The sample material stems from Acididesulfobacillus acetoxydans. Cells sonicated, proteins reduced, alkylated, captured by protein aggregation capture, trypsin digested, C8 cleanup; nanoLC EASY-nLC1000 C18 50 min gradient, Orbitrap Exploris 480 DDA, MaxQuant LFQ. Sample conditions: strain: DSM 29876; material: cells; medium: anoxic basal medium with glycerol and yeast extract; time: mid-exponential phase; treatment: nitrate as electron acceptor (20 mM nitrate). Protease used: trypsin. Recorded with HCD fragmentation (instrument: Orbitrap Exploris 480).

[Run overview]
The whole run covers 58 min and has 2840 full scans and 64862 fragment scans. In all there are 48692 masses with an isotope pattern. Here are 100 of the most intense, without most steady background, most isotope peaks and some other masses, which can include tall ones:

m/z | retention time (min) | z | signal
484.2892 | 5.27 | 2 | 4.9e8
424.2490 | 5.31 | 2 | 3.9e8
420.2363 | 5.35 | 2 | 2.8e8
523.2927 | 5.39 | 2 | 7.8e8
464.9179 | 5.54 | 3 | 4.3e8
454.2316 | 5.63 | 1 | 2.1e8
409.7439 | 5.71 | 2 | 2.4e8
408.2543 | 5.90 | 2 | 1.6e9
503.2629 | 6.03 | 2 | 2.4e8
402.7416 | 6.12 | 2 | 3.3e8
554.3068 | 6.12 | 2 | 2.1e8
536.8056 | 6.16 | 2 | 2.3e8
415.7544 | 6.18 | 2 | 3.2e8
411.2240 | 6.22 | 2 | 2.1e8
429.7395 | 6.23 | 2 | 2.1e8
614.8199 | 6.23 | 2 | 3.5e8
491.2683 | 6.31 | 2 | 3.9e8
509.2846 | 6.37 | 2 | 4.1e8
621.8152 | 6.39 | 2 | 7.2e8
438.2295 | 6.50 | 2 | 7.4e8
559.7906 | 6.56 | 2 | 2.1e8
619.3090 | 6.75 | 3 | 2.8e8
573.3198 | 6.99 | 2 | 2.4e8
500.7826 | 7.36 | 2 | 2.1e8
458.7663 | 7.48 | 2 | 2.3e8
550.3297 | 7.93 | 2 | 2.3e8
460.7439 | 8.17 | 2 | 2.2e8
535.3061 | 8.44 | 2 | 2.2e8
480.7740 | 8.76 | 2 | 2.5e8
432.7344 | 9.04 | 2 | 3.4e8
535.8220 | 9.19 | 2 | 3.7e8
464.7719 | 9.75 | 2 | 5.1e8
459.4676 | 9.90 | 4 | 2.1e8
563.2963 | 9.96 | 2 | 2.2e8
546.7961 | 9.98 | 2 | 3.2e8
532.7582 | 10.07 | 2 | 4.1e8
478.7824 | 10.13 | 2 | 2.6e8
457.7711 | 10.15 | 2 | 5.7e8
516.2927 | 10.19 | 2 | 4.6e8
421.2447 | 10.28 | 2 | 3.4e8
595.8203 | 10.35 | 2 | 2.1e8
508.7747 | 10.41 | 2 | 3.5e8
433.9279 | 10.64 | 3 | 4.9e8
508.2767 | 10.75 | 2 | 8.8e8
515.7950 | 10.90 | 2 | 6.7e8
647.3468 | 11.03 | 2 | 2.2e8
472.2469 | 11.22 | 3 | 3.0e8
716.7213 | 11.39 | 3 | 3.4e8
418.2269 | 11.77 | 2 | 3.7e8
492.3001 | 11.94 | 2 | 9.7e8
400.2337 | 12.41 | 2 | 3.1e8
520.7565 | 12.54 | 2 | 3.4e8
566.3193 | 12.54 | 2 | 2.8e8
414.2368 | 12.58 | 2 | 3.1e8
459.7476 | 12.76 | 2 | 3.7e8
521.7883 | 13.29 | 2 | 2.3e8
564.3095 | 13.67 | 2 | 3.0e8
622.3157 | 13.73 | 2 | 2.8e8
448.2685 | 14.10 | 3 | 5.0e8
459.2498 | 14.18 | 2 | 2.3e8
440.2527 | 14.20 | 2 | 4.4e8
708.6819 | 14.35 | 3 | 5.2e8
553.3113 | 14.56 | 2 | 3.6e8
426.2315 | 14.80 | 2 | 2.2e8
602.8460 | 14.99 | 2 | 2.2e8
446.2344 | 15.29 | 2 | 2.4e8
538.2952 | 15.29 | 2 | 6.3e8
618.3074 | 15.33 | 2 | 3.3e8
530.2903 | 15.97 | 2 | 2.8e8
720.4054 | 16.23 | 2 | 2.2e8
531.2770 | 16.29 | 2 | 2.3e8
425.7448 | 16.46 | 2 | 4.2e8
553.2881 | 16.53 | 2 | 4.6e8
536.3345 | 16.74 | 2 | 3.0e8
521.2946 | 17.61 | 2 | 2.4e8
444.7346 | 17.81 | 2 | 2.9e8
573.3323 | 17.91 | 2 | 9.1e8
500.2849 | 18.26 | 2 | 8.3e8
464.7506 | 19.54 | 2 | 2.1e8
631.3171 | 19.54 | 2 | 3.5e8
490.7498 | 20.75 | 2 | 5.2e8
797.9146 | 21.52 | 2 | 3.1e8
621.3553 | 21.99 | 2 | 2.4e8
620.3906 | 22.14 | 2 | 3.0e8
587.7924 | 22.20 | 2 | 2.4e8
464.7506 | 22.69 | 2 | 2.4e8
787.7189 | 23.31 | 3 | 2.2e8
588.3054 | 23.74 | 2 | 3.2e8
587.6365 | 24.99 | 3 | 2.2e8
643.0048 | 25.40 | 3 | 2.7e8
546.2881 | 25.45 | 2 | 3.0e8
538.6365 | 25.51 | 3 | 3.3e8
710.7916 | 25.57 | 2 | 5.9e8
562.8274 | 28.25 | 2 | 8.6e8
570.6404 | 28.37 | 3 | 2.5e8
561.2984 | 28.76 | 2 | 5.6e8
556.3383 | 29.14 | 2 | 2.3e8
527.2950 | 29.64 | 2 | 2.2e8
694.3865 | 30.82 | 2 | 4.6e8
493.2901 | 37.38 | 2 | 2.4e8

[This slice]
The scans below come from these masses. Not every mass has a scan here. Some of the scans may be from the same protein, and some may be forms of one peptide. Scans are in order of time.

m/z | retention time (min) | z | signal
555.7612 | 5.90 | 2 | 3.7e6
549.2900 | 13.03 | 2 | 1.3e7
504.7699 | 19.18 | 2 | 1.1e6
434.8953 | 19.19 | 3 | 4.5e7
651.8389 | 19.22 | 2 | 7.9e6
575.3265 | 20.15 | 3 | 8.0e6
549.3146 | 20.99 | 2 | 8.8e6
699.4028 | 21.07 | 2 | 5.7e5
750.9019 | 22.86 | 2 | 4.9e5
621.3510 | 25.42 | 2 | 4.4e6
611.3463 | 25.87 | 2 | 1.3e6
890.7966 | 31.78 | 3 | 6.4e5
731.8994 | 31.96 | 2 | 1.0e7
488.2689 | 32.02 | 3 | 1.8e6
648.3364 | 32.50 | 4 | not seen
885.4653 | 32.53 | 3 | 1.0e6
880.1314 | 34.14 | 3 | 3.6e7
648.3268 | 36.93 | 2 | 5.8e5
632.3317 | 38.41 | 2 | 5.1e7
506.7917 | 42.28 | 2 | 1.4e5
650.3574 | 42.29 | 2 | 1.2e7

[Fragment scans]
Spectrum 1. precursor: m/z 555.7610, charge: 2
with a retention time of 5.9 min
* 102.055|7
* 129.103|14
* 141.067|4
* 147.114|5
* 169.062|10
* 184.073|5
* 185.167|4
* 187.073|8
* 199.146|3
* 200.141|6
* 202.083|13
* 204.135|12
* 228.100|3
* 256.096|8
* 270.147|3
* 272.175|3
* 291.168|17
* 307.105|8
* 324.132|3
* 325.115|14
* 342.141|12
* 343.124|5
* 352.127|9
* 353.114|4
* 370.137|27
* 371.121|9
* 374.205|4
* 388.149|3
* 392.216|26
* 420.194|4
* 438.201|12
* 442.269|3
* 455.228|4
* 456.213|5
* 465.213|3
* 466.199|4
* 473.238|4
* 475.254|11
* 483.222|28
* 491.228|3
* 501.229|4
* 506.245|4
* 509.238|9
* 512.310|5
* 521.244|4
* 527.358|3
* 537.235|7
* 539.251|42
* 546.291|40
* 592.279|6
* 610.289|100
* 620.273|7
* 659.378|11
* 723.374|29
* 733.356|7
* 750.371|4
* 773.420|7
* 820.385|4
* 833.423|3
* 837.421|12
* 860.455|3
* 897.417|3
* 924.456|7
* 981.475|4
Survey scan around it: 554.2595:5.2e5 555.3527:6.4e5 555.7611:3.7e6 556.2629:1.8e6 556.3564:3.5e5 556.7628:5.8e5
Best candidate: EGSNLAM(ox)TSGK (prob. 0.99)
Source protein: Protein FixC (DEACI_2543, A0A8S0VXG4)
Peak assignments: {"a1": 102.055, "y1-18": 129.103, "y1": 147.114, "b2-18": 169.062, "internal SN-18": 184.073, "b2": 187.073, "internal SN": 202.083, "y2": 204.135, "b3-18": 256.096, "y3": 291.168, "b4-18": 370.137, "b4-17": 371.121, "y4-18": 374.205, "b4": 388.149, "y4": 392.216, "a5": 473.238, "y5-64": 475.254, "b5-18": 483.222, "b5": 501.229, "y5-18": 521.244, "y5": 539.251, "y6-64": 546.291, "y6-18": 592.279, "y6": 610.289, "y7-64": 659.378, "y7": 723.374, "y8-64": 773.420, "y8-17": 820.385, "y8": 837.421, "y9-64": 860.455, "y9": 924.456, "y10": 981.475}

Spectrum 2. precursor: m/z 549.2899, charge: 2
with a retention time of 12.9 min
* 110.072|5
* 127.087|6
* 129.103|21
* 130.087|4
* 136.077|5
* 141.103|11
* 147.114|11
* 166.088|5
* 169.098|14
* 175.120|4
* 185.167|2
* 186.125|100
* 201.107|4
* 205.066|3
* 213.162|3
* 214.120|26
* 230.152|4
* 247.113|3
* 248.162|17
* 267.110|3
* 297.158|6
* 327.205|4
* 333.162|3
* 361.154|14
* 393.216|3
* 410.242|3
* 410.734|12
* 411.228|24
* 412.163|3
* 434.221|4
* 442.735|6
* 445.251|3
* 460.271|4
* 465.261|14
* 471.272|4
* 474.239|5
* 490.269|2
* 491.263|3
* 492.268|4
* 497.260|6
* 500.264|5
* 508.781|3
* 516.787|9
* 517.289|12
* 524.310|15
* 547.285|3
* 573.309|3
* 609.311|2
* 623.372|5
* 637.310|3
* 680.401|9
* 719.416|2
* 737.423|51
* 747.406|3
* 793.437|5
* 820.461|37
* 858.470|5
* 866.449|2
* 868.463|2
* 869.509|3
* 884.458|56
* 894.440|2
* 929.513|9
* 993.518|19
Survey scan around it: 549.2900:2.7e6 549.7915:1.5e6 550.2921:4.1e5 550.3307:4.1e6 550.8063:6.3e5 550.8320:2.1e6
Best candidate: NVM(ox)GGVLYTK (prob. 0.99)
Source protein: Protein FixC (DEACI_2543, A0A8S0VXG4)
Peak assignments: {"y1-18": 129.103, "y1-17": 130.087, "immonium Y": 136.077, "y1": 147.114, "internal VL-28": 185.167, "a2": 186.125, "internal M(ox)G": 205.066, "internal VL": 213.162, "b2": 214.120, "y2-18": 230.152, "internal VM(ox)": 247.113, "y2": 248.162, "b3-64": 297.158, "internal GGVL": 327.205, "a3": 333.162, "b3": 361.154, "y3-18": 393.216, "y8-64^2": 410.734, "y3": 411.228, "y8-17^2": 434.221, "y8^2": 442.735, "y9-64^2": 460.271, "y9^2": 492.268, "p-64^2": 517.289, "y4": 524.310, "y6": 680.401, "y7-18": 719.416, "y7": 737.423, "y8-64": 820.461, "y8-18": 866.449, "y8": 884.458}

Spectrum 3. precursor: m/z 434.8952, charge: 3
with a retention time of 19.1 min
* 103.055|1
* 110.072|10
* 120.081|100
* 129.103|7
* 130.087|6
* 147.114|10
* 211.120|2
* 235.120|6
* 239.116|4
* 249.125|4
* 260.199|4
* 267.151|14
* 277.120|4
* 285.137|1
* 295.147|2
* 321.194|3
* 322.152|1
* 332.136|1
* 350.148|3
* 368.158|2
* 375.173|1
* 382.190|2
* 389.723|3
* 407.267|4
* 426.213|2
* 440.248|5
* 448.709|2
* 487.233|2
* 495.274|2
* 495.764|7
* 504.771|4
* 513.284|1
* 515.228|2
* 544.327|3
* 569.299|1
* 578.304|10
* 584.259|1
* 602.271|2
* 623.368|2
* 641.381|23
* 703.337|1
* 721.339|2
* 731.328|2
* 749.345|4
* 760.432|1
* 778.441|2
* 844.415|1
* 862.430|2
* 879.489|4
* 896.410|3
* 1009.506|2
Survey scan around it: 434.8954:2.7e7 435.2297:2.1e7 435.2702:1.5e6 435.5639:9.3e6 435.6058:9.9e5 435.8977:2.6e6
Best candidate: FFETHPHFLK (prob. 0.99)
Source protein: Protein FixC (DEACI_2543, A0A8S0VXG4)
Peak assignments: {"immonium H": 110.072, "immonium F": 120.081, "y1-18": 129.103, "y1-17": 130.087, "y1": 147.114, "internal TH-28": 211.120, "internal HP": 235.120, "internal TH": 239.116, "internal FE-28": 249.125, "y2": 260.199, "a2": 267.151, "internal FE": 277.120, "internal HF": 285.137, "b2": 295.147, "y5^2": 321.194, "internal ETH-18": 350.148, "internal ETH": 368.158, "internal PHF": 382.190, "y6^2": 389.723, "y3": 407.267, "y7^2": 440.248, "b7^2": 448.709, "internal PHFL": 495.274, "y8-18^2": 495.764, "y8^2": 504.771, "internal FETH": 515.228, "y4": 544.327, "y9-18^2": 569.299, "y9^2": 578.304, "y5": 641.381, "y6": 778.441, "y7": 879.489, "b7": 896.410}

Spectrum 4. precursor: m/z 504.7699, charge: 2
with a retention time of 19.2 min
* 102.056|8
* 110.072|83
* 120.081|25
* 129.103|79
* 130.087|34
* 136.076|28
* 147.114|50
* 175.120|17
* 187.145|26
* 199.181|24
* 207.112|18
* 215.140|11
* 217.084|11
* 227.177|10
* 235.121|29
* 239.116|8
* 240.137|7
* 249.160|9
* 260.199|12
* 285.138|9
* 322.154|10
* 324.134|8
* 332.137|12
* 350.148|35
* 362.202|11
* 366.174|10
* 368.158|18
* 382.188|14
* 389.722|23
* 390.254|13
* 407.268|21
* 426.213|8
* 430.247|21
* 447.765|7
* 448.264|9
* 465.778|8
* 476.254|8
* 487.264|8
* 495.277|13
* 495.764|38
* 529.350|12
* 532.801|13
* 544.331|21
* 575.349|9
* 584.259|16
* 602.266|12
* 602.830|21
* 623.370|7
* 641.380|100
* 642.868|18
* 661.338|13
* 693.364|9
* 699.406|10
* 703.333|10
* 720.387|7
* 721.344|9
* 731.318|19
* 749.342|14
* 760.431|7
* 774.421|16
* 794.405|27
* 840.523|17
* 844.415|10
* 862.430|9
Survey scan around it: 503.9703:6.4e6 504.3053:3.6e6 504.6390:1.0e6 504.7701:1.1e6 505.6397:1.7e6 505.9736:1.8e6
Relative to scan 3, this peptide measures about 294.14 Da lighter. Recurring here: that scan's y1, y2, y3, y4, y5 and y6^2. Moved by the same mass: scan 3's b7 to 602.266 (b5 here).
Best candidate: ETHPHFLK (prob. 0.99)
Source protein: Protein FixC (DEACI_2543, A0A8S0VXG4)
Peak assignments: {"a1": 102.056, "immonium H": 110.072, "immonium F": 120.081, "y1-18": 129.103, "y1-17": 130.087, "y1": 147.114, "internal HP": 235.121, "internal TH": 239.116, "y2": 260.199, "internal HF": 285.138, "b3-18": 350.148, "b3": 368.158, "internal PHF": 382.188, "y6^2": 389.722, "y3": 407.268, "internal PHFL": 495.277, "p-18^2": 495.764, "y4": 544.331, "b5-18": 584.259, "b5": 602.266, "y5": 641.380, "a6": 721.344, "b6": 749.342, "b7-18": 844.415, "b7": 862.430}

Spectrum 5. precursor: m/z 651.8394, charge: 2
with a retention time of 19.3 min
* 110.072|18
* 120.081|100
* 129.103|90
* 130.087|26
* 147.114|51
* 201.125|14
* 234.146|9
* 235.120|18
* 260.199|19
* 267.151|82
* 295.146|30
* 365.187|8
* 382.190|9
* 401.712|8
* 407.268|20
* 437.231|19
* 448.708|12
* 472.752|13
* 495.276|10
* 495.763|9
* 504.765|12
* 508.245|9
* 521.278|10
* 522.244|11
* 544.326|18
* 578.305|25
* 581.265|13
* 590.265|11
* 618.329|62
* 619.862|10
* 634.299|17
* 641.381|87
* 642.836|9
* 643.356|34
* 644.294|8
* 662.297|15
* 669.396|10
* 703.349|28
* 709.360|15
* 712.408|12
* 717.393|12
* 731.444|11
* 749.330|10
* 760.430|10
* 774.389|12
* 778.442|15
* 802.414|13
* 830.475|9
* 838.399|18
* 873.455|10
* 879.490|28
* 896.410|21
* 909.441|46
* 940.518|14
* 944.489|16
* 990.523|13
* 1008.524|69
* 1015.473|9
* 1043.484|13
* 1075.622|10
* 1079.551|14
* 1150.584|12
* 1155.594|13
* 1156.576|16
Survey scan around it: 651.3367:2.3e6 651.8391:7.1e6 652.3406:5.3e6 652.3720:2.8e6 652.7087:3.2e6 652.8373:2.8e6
Same neutral mass as scan 3, in a different charge state and at about the same time. Recurring here: scan 3's y2, y3, y4, y5, y6, y7, y8^2 and y9^2.
Best candidate: FFETHPHFLK (prob. 0.99)
Source protein: Protein FixC (DEACI_2543, A0A8S0VXG4)
Peak assignments: {"immonium H": 110.072, "immonium F": 120.081, "y1-18": 129.103, "y1-17": 130.087, "y1": 147.114, "internal HP": 235.120, "y2": 260.199, "a2": 267.151, "b2": 295.146, "internal PHF": 382.190, "y3": 407.268, "b7^2": 448.708, "internal PHFL": 495.276, "y8-18^2": 495.763, "y8^2": 504.765, "b8^2": 522.244, "y4": 544.326, "y9^2": 578.305, "a5": 634.299, "y5": 641.381, "p-18^2": 642.836, "b5": 662.297, "y6": 778.442, "y7": 879.490, "b7": 896.410, "y8-18": 990.523, "y8": 1008.524, "b8": 1043.484, "y9": 1155.594, "b9": 1156.576}
Probably mixed in: M(ox)NKAELVAAVAEKTDMSK (3+), giving y2 234.146, y3 365.187, y5 581.265, b5 590.265, b6 703.349, y6 709.360, b7 802.414, y7 838.399, b8 873.455, y8 909.441, b9 944.489, y10 1079.551, y11 1150.584

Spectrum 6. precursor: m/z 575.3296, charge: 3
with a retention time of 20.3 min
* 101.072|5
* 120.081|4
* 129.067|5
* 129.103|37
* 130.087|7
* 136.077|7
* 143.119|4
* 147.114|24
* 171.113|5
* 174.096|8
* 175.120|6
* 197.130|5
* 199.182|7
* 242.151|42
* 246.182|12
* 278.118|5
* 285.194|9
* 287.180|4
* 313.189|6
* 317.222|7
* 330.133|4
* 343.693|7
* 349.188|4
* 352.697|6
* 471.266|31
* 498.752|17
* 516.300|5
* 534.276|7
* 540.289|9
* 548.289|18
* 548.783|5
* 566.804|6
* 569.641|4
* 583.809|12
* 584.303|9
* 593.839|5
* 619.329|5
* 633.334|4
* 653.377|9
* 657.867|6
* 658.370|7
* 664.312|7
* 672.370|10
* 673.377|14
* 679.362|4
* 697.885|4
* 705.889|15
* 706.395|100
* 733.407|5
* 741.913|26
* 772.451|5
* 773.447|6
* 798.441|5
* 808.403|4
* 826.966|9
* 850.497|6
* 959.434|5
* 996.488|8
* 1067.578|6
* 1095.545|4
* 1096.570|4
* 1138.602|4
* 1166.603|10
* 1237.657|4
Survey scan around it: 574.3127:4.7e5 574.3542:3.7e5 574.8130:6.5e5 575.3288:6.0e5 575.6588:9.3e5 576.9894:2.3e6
Best candidate: AGLAPQMRPDTVAVAVK (prob. 0.99)
Source protein: Protein FixC (DEACI_2543, A0A8S0VXG4)
Peak assignments: {"a2": 101.072, "b2": 129.067, "y1-18": 129.103, "y1-17": 130.087, "internal GL-28": 143.119, "y1": 147.114, "internal GL": 171.113, "b3": 242.151, "y2": 246.182, "a4": 285.194, "b4": 313.189, "y3": 317.222, "y11^2": 593.839, "b12^2": 619.329, "y12^2": 657.867, "y12^2 iso1": 658.370, "y13-17^2": 697.885, "y13^2": 706.395, "y14-17^2": 733.407, "y14^2": 741.913, "y16^2": 826.966}

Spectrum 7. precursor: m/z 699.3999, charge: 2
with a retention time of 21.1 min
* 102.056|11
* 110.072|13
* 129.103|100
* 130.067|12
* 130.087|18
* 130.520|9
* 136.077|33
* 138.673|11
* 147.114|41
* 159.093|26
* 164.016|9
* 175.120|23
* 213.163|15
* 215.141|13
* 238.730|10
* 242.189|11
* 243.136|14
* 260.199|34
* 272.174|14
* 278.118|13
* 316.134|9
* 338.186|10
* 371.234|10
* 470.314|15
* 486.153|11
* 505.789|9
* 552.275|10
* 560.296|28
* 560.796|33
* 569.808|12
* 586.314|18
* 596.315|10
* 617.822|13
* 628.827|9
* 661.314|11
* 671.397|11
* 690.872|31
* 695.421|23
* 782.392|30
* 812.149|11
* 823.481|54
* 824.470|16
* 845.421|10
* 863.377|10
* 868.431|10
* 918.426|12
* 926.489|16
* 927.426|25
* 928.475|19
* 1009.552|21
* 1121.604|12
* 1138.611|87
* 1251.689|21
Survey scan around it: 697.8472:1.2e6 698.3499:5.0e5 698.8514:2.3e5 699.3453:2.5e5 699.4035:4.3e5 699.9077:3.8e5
Best candidate: RVLTPGAQWEIK (prob. 0.99)
Source protein: Flavin-dependent thymidylate synthase (thyX, A0A8S0WLM2)
Peak assignments: {"immonium E": 102.056, "y1-18": 129.103, "y1-17": 130.087, "y1": 147.114, "immonium W": 159.093, "internal VL": 213.163, "internal LT": 215.141, "y2-18": 242.189, "internal EI": 243.136, "y2": 260.199, "y3-18": 371.234, "b4": 470.314, "b10-18^2": 560.796, "b10^2": 569.808, "b7": 695.421, "b8": 823.481, "y8": 928.475, "b9": 1009.552, "b10": 1138.611, "b11": 1251.689}

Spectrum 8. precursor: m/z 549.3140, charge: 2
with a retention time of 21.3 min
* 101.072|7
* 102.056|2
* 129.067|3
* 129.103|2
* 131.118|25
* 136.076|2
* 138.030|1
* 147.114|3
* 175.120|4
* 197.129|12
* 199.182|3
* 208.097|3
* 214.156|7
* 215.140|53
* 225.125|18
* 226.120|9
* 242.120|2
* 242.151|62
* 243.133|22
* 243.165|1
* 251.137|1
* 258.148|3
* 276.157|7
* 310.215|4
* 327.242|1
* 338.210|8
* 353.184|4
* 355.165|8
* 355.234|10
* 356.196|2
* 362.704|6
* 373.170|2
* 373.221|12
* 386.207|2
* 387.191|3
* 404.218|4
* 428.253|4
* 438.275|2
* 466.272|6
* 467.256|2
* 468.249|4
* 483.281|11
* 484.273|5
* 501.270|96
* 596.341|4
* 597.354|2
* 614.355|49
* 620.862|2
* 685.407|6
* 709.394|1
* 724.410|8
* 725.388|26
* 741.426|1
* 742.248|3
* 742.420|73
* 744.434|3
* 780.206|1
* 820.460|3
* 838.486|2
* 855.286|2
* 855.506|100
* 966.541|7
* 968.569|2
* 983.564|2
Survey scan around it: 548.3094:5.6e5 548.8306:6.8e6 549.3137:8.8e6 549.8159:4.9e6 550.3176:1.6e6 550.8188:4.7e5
Best candidate: EIIQLPQEK (prob. 0.99)
Source protein: Protein FixC (DEACI_2543, A0A8S0VXG4)
Peak assignments: {"immonium Q": 101.072, "a1": 102.056, "y1-18": 129.103, "y1": 147.114, "internal IQ-28": 214.156, "a2": 215.140, "b2-18": 225.125, "internal PQ": 226.120, "internal IQ": 242.151, "b2": 243.133, "y4^2": 251.137, "y2-18": 258.148, "y2": 276.157, "b3-18": 338.210, "internal PQE": 355.165, "internal IIQ": 355.234, "y6-18^2": 362.704, "y3-18": 386.207, "y3-17": 387.191, "y3": 404.218, "y7^2": 428.253, "b4-18": 466.272, "b4-17": 467.256, "internal LPQE": 468.249, "b4": 484.273, "y4": 501.270, "y5-18": 596.341, "b5": 597.354, "y5": 614.355, "y6-18": 724.410, "y6-17": 725.388, "y6": 742.420, "y7-17": 838.486, "y7": 855.506, "y8": 968.569}

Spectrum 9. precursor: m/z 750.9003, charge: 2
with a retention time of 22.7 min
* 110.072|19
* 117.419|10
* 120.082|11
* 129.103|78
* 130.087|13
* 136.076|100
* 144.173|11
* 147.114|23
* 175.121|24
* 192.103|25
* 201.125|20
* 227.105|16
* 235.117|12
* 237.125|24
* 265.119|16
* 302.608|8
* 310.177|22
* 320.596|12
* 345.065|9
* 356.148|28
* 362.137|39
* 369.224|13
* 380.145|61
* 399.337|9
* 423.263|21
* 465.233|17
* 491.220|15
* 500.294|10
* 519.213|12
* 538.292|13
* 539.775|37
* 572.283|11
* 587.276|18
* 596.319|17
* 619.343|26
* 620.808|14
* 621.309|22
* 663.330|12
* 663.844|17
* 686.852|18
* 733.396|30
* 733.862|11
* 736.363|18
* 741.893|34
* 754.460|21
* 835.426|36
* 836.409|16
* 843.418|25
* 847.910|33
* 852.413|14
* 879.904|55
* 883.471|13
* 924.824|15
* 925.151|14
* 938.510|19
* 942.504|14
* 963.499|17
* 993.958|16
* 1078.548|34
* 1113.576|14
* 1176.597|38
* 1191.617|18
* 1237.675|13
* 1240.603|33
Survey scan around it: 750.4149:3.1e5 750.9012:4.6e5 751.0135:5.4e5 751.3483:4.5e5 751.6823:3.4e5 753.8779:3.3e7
Best candidate: MRDSFVVKDLYK (prob. 0.90)
Source protein: Protein FixC (DEACI_2543, A0A8S0VXG4)
Peak assignments: {"immonium F": 120.082, "y1-18": 129.103, "y1-17": 130.087, "immonium Y": 136.076, "y1": 147.114, "y2": 310.177, "y3": 423.263, "y4": 538.292, "b9^2": 539.775, "b10^2": 596.319, "b6": 736.363, "p-18^2": 741.893, "b7": 835.426, "b8": 963.499, "b9": 1078.548, "b10": 1191.617}

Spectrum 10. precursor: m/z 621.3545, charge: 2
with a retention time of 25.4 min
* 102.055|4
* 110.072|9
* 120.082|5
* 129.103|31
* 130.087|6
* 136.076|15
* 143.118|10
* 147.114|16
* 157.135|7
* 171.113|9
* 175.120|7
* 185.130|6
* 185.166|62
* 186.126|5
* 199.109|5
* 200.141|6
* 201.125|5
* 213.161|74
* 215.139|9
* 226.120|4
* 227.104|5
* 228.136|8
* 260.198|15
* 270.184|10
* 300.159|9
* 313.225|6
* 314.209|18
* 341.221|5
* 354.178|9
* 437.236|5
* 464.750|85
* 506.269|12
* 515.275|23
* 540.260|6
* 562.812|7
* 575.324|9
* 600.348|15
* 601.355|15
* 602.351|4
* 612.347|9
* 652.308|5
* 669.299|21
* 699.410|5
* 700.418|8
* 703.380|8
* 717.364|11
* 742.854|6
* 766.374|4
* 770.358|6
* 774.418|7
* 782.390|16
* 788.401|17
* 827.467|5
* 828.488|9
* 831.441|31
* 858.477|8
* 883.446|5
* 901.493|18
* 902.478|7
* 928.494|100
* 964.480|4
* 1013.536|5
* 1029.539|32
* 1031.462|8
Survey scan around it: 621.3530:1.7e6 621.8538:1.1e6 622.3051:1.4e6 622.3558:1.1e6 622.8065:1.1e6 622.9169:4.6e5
Against scan 7, this peptide measures about 156.09 Da lighter. The peaks in common include scan 7's y1, y2 and y8.
Best candidate: VLTPGAQWEIK (prob. 0.99)
Source protein: Flavin-dependent thymidylate synthase (thyX, A0A8S0WLM2)
Peak assignments: {"immonium E": 102.055, "y1-18": 129.103, "y1-17": 130.087, "y1": 147.114, "internal TP-28": 171.113, "a2": 185.166, "internal TP": 199.109, "b2": 213.161, "internal LT": 215.139, "internal PGA": 226.120, "y2": 260.198, "b3": 314.209, "internal PGAQ": 354.178, "y8^2": 464.750, "y9-18^2": 506.269, "y9^2": 515.275, "internal PGAQW": 540.260, "y10-18^2": 562.812, "y4": 575.324, "p-18^2": 612.347, "internal PGAQWE": 669.299, "y5": 703.380, "y6": 774.418, "y7": 831.441, "y8": 928.494, "y9": 1029.539}

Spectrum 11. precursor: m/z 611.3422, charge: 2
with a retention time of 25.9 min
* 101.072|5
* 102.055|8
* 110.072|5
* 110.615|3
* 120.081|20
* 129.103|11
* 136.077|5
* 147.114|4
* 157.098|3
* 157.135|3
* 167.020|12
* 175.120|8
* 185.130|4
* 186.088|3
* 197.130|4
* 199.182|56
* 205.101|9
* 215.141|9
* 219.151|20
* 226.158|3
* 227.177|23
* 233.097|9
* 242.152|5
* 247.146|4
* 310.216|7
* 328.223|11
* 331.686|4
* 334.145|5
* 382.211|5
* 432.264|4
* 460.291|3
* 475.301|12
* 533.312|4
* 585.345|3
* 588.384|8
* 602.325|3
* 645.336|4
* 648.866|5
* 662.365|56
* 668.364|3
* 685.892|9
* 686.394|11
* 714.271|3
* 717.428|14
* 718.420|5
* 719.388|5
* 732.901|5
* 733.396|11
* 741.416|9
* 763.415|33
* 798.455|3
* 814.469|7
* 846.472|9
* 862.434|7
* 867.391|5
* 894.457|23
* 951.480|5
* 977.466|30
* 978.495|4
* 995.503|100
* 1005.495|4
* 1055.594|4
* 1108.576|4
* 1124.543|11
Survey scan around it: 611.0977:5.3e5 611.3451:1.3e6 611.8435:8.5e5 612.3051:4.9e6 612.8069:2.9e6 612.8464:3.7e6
Best candidate: LITMTPNYLR (prob. 0.99)
Source protein: Flavin-dependent thymidylate synthase (thyX, A0A8S0WLM2)
Peak assignments: {"immonium Y": 136.077, "y1": 175.120, "internal IT-18": 197.130, "a2": 199.182, "internal TM-28": 205.101, "internal IT": 215.141, "b2": 227.177, "internal TM": 233.097, "b3-18": 310.216, "b3": 328.223, "y5^2": 331.686, "internal TMT": 334.145, "y6^2": 382.211, "y5-17": 645.336, "y5": 662.365, "y6": 763.415, "y7": 894.457, "y8": 995.503}
Probably mixed in: VFDEAETWVK (2+), giving y1 147.114, b2 247.146, y3 432.264, y4 533.312, y6 733.396, y7 862.434, y8 977.466

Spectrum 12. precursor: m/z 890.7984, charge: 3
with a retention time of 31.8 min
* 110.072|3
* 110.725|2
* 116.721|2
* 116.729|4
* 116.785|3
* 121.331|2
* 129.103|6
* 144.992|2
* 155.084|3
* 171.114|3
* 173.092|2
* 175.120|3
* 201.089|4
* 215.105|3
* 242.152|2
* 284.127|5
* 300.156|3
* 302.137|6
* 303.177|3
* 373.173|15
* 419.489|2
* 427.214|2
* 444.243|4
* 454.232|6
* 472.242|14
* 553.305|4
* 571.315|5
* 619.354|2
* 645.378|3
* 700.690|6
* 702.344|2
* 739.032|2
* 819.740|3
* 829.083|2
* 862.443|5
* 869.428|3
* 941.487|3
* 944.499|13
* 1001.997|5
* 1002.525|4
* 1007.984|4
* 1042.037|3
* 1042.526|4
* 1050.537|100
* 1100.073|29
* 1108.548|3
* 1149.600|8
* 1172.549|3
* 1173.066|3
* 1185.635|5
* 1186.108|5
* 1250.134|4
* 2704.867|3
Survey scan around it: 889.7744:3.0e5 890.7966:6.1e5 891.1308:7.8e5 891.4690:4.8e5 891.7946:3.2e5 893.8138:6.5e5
Best candidate: ATEAVVPDFW(diox)QSAPLERPVIEQR (prob. 0.30)
Source protein: Protein FixC (DEACI_2543, A0A8S0VXG4), if the peptide is right
Peak assignments: {"b2-18": 155.084, "internal AV": 171.114, "b2": 173.092, "y1": 175.120, "internal EA": 201.089, "b3-18": 284.127, "internal EAV": 300.156, "b3": 302.137, "y2": 303.177, "b4": 373.173, "b5-18": 454.232, "b5": 472.242, "b6-18": 553.305, "b6": 571.315, "y11-18^2": 645.378, "y14-17^2": 862.443, "y15^2": 944.499, "y16^2": 1001.997, "y17-17^2": 1042.037, "y17^2": 1050.537, "y18^2": 1100.073, "y19^2": 1149.600}

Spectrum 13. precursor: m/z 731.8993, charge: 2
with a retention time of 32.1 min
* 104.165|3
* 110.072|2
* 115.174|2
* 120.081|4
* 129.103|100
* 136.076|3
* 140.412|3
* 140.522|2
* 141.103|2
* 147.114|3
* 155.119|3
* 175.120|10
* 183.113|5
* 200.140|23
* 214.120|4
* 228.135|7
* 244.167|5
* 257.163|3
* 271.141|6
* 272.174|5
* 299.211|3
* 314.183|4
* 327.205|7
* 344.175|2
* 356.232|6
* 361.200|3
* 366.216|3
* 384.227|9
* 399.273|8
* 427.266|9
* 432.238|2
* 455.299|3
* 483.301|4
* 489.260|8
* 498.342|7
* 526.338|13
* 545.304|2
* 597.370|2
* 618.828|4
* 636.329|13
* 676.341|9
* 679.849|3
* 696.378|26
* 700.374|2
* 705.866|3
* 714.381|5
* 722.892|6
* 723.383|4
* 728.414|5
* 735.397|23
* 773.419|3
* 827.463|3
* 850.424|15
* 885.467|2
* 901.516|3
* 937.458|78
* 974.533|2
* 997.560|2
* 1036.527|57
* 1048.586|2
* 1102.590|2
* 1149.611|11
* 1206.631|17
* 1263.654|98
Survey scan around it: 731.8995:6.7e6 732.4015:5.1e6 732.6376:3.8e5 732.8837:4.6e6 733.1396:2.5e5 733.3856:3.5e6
Best candidate: AKGGLVSDVFGAWR (prob. 0.99)
Source protein: Protein FixC (DEACI_2543, A0A8S0VXG4)
Peak assignments: {"immonium F": 120.081, "y1": 175.120, "b2-17": 183.113, "b2": 200.140, "internal GGL": 228.135, "b3": 257.163, "b4": 314.183, "internal GGLV": 327.205, "y2-17": 344.175, "internal KGGL": 356.232, "y2": 361.200, "a5": 399.273, "b5": 427.266, "y3": 432.238, "y4": 489.260, "a6": 498.342, "b6": 526.338, "y5": 636.329, "y13^2": 696.378, "p-18^2": 722.892, "p-17^2": 723.383, "y6": 735.397, "b9": 827.463, "y7": 850.424, "y8": 937.458, "b10": 974.533, "y9": 1036.527, "b12": 1102.590, "y10": 1149.611, "y11": 1206.631, "y12": 1263.654}

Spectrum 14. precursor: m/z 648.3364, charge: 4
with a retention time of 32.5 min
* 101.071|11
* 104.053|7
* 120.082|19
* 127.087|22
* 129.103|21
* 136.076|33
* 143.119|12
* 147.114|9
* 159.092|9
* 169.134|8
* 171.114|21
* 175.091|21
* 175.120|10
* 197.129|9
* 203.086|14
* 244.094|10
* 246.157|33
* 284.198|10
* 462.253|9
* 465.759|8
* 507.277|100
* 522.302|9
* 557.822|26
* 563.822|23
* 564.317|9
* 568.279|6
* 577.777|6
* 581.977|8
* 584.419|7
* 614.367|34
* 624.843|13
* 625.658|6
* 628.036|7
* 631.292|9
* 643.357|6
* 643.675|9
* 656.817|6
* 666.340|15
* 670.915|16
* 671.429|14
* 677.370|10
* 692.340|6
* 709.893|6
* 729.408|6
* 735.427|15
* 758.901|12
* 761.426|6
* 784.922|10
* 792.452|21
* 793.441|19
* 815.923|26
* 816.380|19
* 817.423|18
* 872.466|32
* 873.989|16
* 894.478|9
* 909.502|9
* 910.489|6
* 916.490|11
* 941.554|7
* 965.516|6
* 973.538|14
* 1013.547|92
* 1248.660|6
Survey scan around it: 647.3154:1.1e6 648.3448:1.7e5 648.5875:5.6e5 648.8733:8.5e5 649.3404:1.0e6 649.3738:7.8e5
Best candidate: AMDQAQQAYNELLALGVKREDAR (prob. 0.99)
Source protein: Flavin-dependent thymidylate synthase (thyX, A0A8S0WLM2)
Peak assignments: {"immonium Q": 101.071, "immonium M": 104.053, "immonium Y": 136.076, "a2": 175.091, "y1": 175.120, "b2": 203.086, "y2": 246.157, "y8^2": 465.759, "y9^2": 522.302, "y10^2": 557.822, "y11^2": 614.367, "y12^2": 670.915, "y13^2": 735.427, "y14^2": 792.452, "y15^2": 873.989, "y16^2": 909.502, "y17^2": 973.538}

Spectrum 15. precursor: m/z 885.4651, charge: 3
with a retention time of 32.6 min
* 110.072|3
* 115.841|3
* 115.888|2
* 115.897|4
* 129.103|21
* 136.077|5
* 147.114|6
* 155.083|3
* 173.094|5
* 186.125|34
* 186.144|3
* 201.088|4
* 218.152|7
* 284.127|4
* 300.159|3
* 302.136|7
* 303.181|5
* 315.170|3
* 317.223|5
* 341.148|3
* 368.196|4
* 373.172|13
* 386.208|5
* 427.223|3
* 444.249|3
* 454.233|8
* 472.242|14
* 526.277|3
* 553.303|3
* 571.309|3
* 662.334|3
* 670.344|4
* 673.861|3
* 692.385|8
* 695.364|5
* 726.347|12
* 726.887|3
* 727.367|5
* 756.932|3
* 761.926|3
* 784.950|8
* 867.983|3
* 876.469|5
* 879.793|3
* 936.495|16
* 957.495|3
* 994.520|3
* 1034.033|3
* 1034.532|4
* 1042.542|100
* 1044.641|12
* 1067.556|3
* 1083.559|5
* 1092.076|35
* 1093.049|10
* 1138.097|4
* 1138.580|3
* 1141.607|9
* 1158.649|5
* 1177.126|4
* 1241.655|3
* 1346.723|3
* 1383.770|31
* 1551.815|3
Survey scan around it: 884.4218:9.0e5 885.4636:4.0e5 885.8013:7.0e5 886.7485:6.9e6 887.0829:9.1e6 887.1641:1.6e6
Best candidate: ATEAVVPDFW(ox)QSAPLERPVIEQR (prob. 0.40)
Source protein: Protein FixC (DEACI_2543, A0A8S0VXG4), if the peptide is right
Peak assignments: {"b2-18": 155.083, "b2": 173.094, "internal EA": 201.088, "b3-18": 284.127, "internal EAV": 300.159, "b3": 302.136, "y2": 303.181, "b4": 373.172, "a5": 444.249, "b5-18": 454.233, "b5": 472.242, "b6-18": 553.303, "b6": 571.309, "y13^2": 761.926, "p-17^3": 879.793, "y15^2": 936.495, "b17^2": 957.495, "y17-17^2": 1034.033, "y17-17^2 iso1": 1034.532, "y17^2": 1042.542, "y18-17^2": 1083.559, "y18^2": 1092.076, "y19^2": 1141.607, "y20^2": 1177.126, "y21^2": 1241.655}

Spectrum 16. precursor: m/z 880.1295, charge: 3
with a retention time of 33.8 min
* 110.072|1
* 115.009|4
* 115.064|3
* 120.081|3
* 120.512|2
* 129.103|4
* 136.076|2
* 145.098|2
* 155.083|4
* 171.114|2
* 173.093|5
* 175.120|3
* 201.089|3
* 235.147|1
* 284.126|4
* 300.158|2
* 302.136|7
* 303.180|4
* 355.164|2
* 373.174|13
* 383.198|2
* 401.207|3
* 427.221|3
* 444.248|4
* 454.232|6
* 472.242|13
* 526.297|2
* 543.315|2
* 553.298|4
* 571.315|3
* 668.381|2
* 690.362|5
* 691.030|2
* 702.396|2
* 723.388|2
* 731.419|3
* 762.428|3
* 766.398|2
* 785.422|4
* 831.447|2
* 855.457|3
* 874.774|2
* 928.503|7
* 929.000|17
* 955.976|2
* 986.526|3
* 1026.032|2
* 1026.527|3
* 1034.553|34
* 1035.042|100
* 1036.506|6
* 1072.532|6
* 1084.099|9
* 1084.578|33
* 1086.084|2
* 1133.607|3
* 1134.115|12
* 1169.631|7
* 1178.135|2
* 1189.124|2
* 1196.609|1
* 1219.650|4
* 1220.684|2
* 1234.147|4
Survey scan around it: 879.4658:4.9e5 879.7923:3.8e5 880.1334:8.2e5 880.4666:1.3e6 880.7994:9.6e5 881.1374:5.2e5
Best candidate: ATEAVVPDFWQSAPLERPVIEQR (prob. 0.90)
Source protein: Protein FixC (DEACI_2543, A0A8S0VXG4)
Peak assignments: {"immonium F": 120.081, "a2": 145.098, "b2-18": 155.083, "b2": 173.093, "y1": 175.120, "b3-18": 284.126, "internal EAV": 300.158, "b3": 302.136, "y2": 303.180, "b4-18": 355.164, "b4": 373.174, "internal TEAV": 401.207, "a5": 444.248, "b5-18": 454.232, "b5": 472.242, "a6": 543.315, "b6-18": 553.298, "b6": 571.315, "y15^2": 928.503, "y17-17^2": 1026.032, "y17-17^2 iso1": 1026.527, "y17^2": 1034.553, "y19^2": 1133.607}

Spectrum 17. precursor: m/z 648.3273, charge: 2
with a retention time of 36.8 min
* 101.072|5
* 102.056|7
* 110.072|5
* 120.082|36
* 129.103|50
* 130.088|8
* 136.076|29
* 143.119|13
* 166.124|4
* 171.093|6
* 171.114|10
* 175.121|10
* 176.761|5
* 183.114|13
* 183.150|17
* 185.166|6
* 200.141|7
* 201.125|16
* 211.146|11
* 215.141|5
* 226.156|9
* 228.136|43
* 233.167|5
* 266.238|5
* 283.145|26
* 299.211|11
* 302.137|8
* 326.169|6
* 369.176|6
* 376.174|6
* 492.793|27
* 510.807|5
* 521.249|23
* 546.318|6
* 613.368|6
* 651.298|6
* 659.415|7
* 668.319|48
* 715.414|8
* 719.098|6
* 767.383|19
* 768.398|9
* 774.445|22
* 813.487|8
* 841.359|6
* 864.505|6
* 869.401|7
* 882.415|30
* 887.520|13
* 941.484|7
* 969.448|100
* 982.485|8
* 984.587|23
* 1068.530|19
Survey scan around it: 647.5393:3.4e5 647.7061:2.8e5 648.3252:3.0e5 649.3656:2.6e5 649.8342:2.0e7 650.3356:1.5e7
Best candidate: GGLVSDVFGAW(diox)R (prob. 0.85)
Source protein: Protein FixC (DEACI_2543, A0A8S0VXG4)
Peak assignments: {"immonium F": 120.082, "internal GL-28": 143.119, "internal GL": 171.114, "y1": 175.121, "a3": 200.141, "b3": 228.136, "internal VSD": 302.137, "y4": 521.249, "y5-17": 651.298, "y5": 668.319, "y6": 767.383, "y7": 882.415, "y8": 969.448}

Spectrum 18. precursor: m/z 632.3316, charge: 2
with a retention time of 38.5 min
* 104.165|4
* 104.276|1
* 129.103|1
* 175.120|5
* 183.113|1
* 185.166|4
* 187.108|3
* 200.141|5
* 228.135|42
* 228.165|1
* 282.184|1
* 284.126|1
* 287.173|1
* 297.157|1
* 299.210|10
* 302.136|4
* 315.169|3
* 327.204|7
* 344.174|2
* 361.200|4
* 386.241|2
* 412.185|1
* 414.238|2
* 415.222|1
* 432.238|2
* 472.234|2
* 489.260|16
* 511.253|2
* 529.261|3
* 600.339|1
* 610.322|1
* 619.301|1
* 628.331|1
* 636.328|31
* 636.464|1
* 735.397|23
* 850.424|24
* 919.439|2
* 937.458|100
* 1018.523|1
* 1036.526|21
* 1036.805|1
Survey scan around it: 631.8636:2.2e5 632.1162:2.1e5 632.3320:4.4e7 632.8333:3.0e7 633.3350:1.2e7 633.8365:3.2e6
Relative to scan 17, the neutral mass is about 31.99 Da lighter. The peaks in common include that scan's b3 and y1. Shifted by that mass: that scan's y4 to 489.260, y5 to 636.328, y6 to 735.397, y7 to 850.424, y8 to 937.458.
Best candidate: GGLVSDVFGAWR (prob. 0.99)
Source protein: Protein FixC (DEACI_2543, A0A8S0VXG4)
Peak assignments: {"y1": 175.120, "internal VS": 187.108, "a3": 200.141, "b3": 228.135, "internal VSD-18": 284.126, "a4": 299.210, "internal VSD": 302.136, "b4": 327.204, "y2-17": 344.174, "y2": 361.200, "a5": 386.241, "b5": 414.238, "internal LVSD": 415.222, "y3": 432.238, "y4-17": 472.234, "y4": 489.260, "b6-18": 511.253, "b6": 529.261, "a7": 600.339, "b7-18": 610.322, "y5-17": 619.301, "b7": 628.331, "y5": 636.328, "y6": 735.397, "y7": 850.424, "y8-18": 919.439, "y8": 937.458, "y9-18": 1018.523, "y9": 1036.526}

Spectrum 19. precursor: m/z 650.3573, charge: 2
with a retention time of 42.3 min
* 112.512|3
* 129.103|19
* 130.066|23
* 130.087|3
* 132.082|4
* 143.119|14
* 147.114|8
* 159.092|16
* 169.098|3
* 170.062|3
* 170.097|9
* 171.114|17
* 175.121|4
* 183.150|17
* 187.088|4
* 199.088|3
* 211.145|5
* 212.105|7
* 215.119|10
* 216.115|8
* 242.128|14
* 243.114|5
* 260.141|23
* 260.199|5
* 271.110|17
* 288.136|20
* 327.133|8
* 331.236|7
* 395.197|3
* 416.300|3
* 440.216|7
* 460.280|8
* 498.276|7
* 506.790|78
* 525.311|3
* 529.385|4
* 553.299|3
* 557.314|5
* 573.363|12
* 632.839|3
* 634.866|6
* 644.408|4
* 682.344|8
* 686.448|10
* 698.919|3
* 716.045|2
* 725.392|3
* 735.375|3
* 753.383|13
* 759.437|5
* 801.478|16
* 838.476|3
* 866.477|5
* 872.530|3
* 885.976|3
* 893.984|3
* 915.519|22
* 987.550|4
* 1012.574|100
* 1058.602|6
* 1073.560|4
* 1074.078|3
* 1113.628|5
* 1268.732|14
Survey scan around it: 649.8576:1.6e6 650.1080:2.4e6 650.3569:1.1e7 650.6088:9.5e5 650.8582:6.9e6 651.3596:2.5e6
Best candidate: WTPNDLLEALK (prob. 0.99)
Source protein: Protein FixC (DEACI_2543, A0A8S0VXG4)
Peak assignments: {"y1-18": 129.103, "y1-17": 130.087, "y1": 147.114, "immonium W": 159.092, "internal PN": 212.105, "a2": 260.141, "y2": 260.199, "b2": 288.136, "internal PND": 327.133, "y3": 331.236, "internal PNDL": 440.216, "y4": 460.280, "y9-17^2": 498.276, "y9^2": 506.790, "internal PNDLL": 553.299, "y10^2": 557.314, "y5": 573.363, "internal PNDLLE": 682.344, "y6": 686.448, "y7": 801.478, "y8": 915.519, "y9": 1012.574, "y10": 1113.628}
Probably mixed in: GLAPLSDGVQMMKPIADLDDLLKR (4+), giving b2 171.114, y1 175.121, y3 416.300, y4 529.385, y5 644.408, y6 759.437, y7 872.530, y8 987.550, y11 1268.732

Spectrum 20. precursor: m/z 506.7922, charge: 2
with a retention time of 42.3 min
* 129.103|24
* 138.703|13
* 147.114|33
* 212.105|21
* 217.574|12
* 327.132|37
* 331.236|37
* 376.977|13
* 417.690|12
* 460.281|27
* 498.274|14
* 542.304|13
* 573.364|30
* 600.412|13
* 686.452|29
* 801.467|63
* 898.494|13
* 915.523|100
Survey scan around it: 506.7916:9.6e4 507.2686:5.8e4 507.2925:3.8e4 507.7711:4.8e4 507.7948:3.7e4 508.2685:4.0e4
Relative to scan 19, this peptide measures about 287.13 Da lighter. The two peak together, so the shorter may have broken off the longer in the ion source. The peaks in common include that scan's y1, y3, y4, y5, y6, y7 and y8.
Best candidate: PNDLLEALK (prob. 0.99)
Source protein: Protein FixC (DEACI_2543, A0A8S0VXG4)
Peak assignments: {"y1-18": 129.103, "y1": 147.114, "b2": 212.105, "b3": 327.132, "y3": 331.236, "y4": 460.281, "p-17^2": 498.274, "y5": 573.364, "y6": 686.452, "y7": 801.467, "y8-17": 898.494, "y8": 915.523}

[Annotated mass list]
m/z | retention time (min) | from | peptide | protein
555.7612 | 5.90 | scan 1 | EGSNLAM(ox)TSGK | Protein FixC (A0A8S0VXG4)
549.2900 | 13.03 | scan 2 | NVM(ox)GGVLYTK | Protein FixC (A0A8S0VXG4)
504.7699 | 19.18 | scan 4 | ETHPHFLK | Protein FixC (A0A8S0VXG4)
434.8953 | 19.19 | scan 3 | FFETHPHFLK | Protein FixC (A0A8S0VXG4)
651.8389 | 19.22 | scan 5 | FFETHPHFLK | Protein FixC (A0A8S0VXG4)
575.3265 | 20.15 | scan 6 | AGLAPQMRPDTVAVAVK | Protein FixC (A0A8S0VXG4)
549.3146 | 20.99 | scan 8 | EIIQLPQEK | Protein FixC (A0A8S0VXG4)
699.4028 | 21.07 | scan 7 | RVLTPGAQWEIK | thyX
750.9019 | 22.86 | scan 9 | MRDSFVVKDLYK | Protein FixC (A0A8S0VXG4)
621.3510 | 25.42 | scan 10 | VLTPGAQWEIK | thyX
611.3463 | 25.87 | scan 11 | LITMTPNYLR | thyX
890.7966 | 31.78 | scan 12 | ATEAVVPDFW(diox)QSAPLERPVIEQR (only a guess) | Protein FixC (A0A8S0VXG4), if the peptide is right
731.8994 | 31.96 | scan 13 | AKGGLVSDVFGAWR | Protein FixC (A0A8S0VXG4)
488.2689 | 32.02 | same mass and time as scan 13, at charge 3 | AKGGLVSDVFGAWR | Protein FixC (A0A8S0VXG4)
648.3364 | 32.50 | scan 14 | AMDQAQQAYNELLALGVKREDAR | thyX
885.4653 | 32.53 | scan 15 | ATEAVVPDFW(ox)QSAPLERPVIEQR (only a guess) | Protein FixC (A0A8S0VXG4), if the peptide is right
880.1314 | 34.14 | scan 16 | ATEAVVPDFWQSAPLERPVIEQR | Protein FixC (A0A8S0VXG4)
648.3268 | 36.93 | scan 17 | GGLVSDVFGAW(diox)R | Protein FixC (A0A8S0VXG4)
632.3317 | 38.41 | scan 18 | GGLVSDVFGAWR | Protein FixC (A0A8S0VXG4)
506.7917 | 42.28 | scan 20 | PNDLLEALK | Protein FixC (A0A8S0VXG4)
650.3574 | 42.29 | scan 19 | WTPNDLLEALK | Protein FixC (A0A8S0VXG4)

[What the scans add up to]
- Scans 1, 2, 3, 4, 5, 6, 8, 9, 13, 16, 17, 18, 19 and 20: 12 peptides of Protein FixC (DEACI_2543, A0A8S0VXG4). These scans cover residues 42-74, 170-195, 249-259, 313-323, 350-361, 368-377 and 414-427 of its 431 residues. Scans 12 and 15 may belong here too.
- Scans 7, 10, 11 and 14: 4 peptides of Flavin-dependent thymidylate synthase (thyX, A0A8S0WLM2). These scans cover residues 5-14, 125-147 and 174-185 of its 210 residues.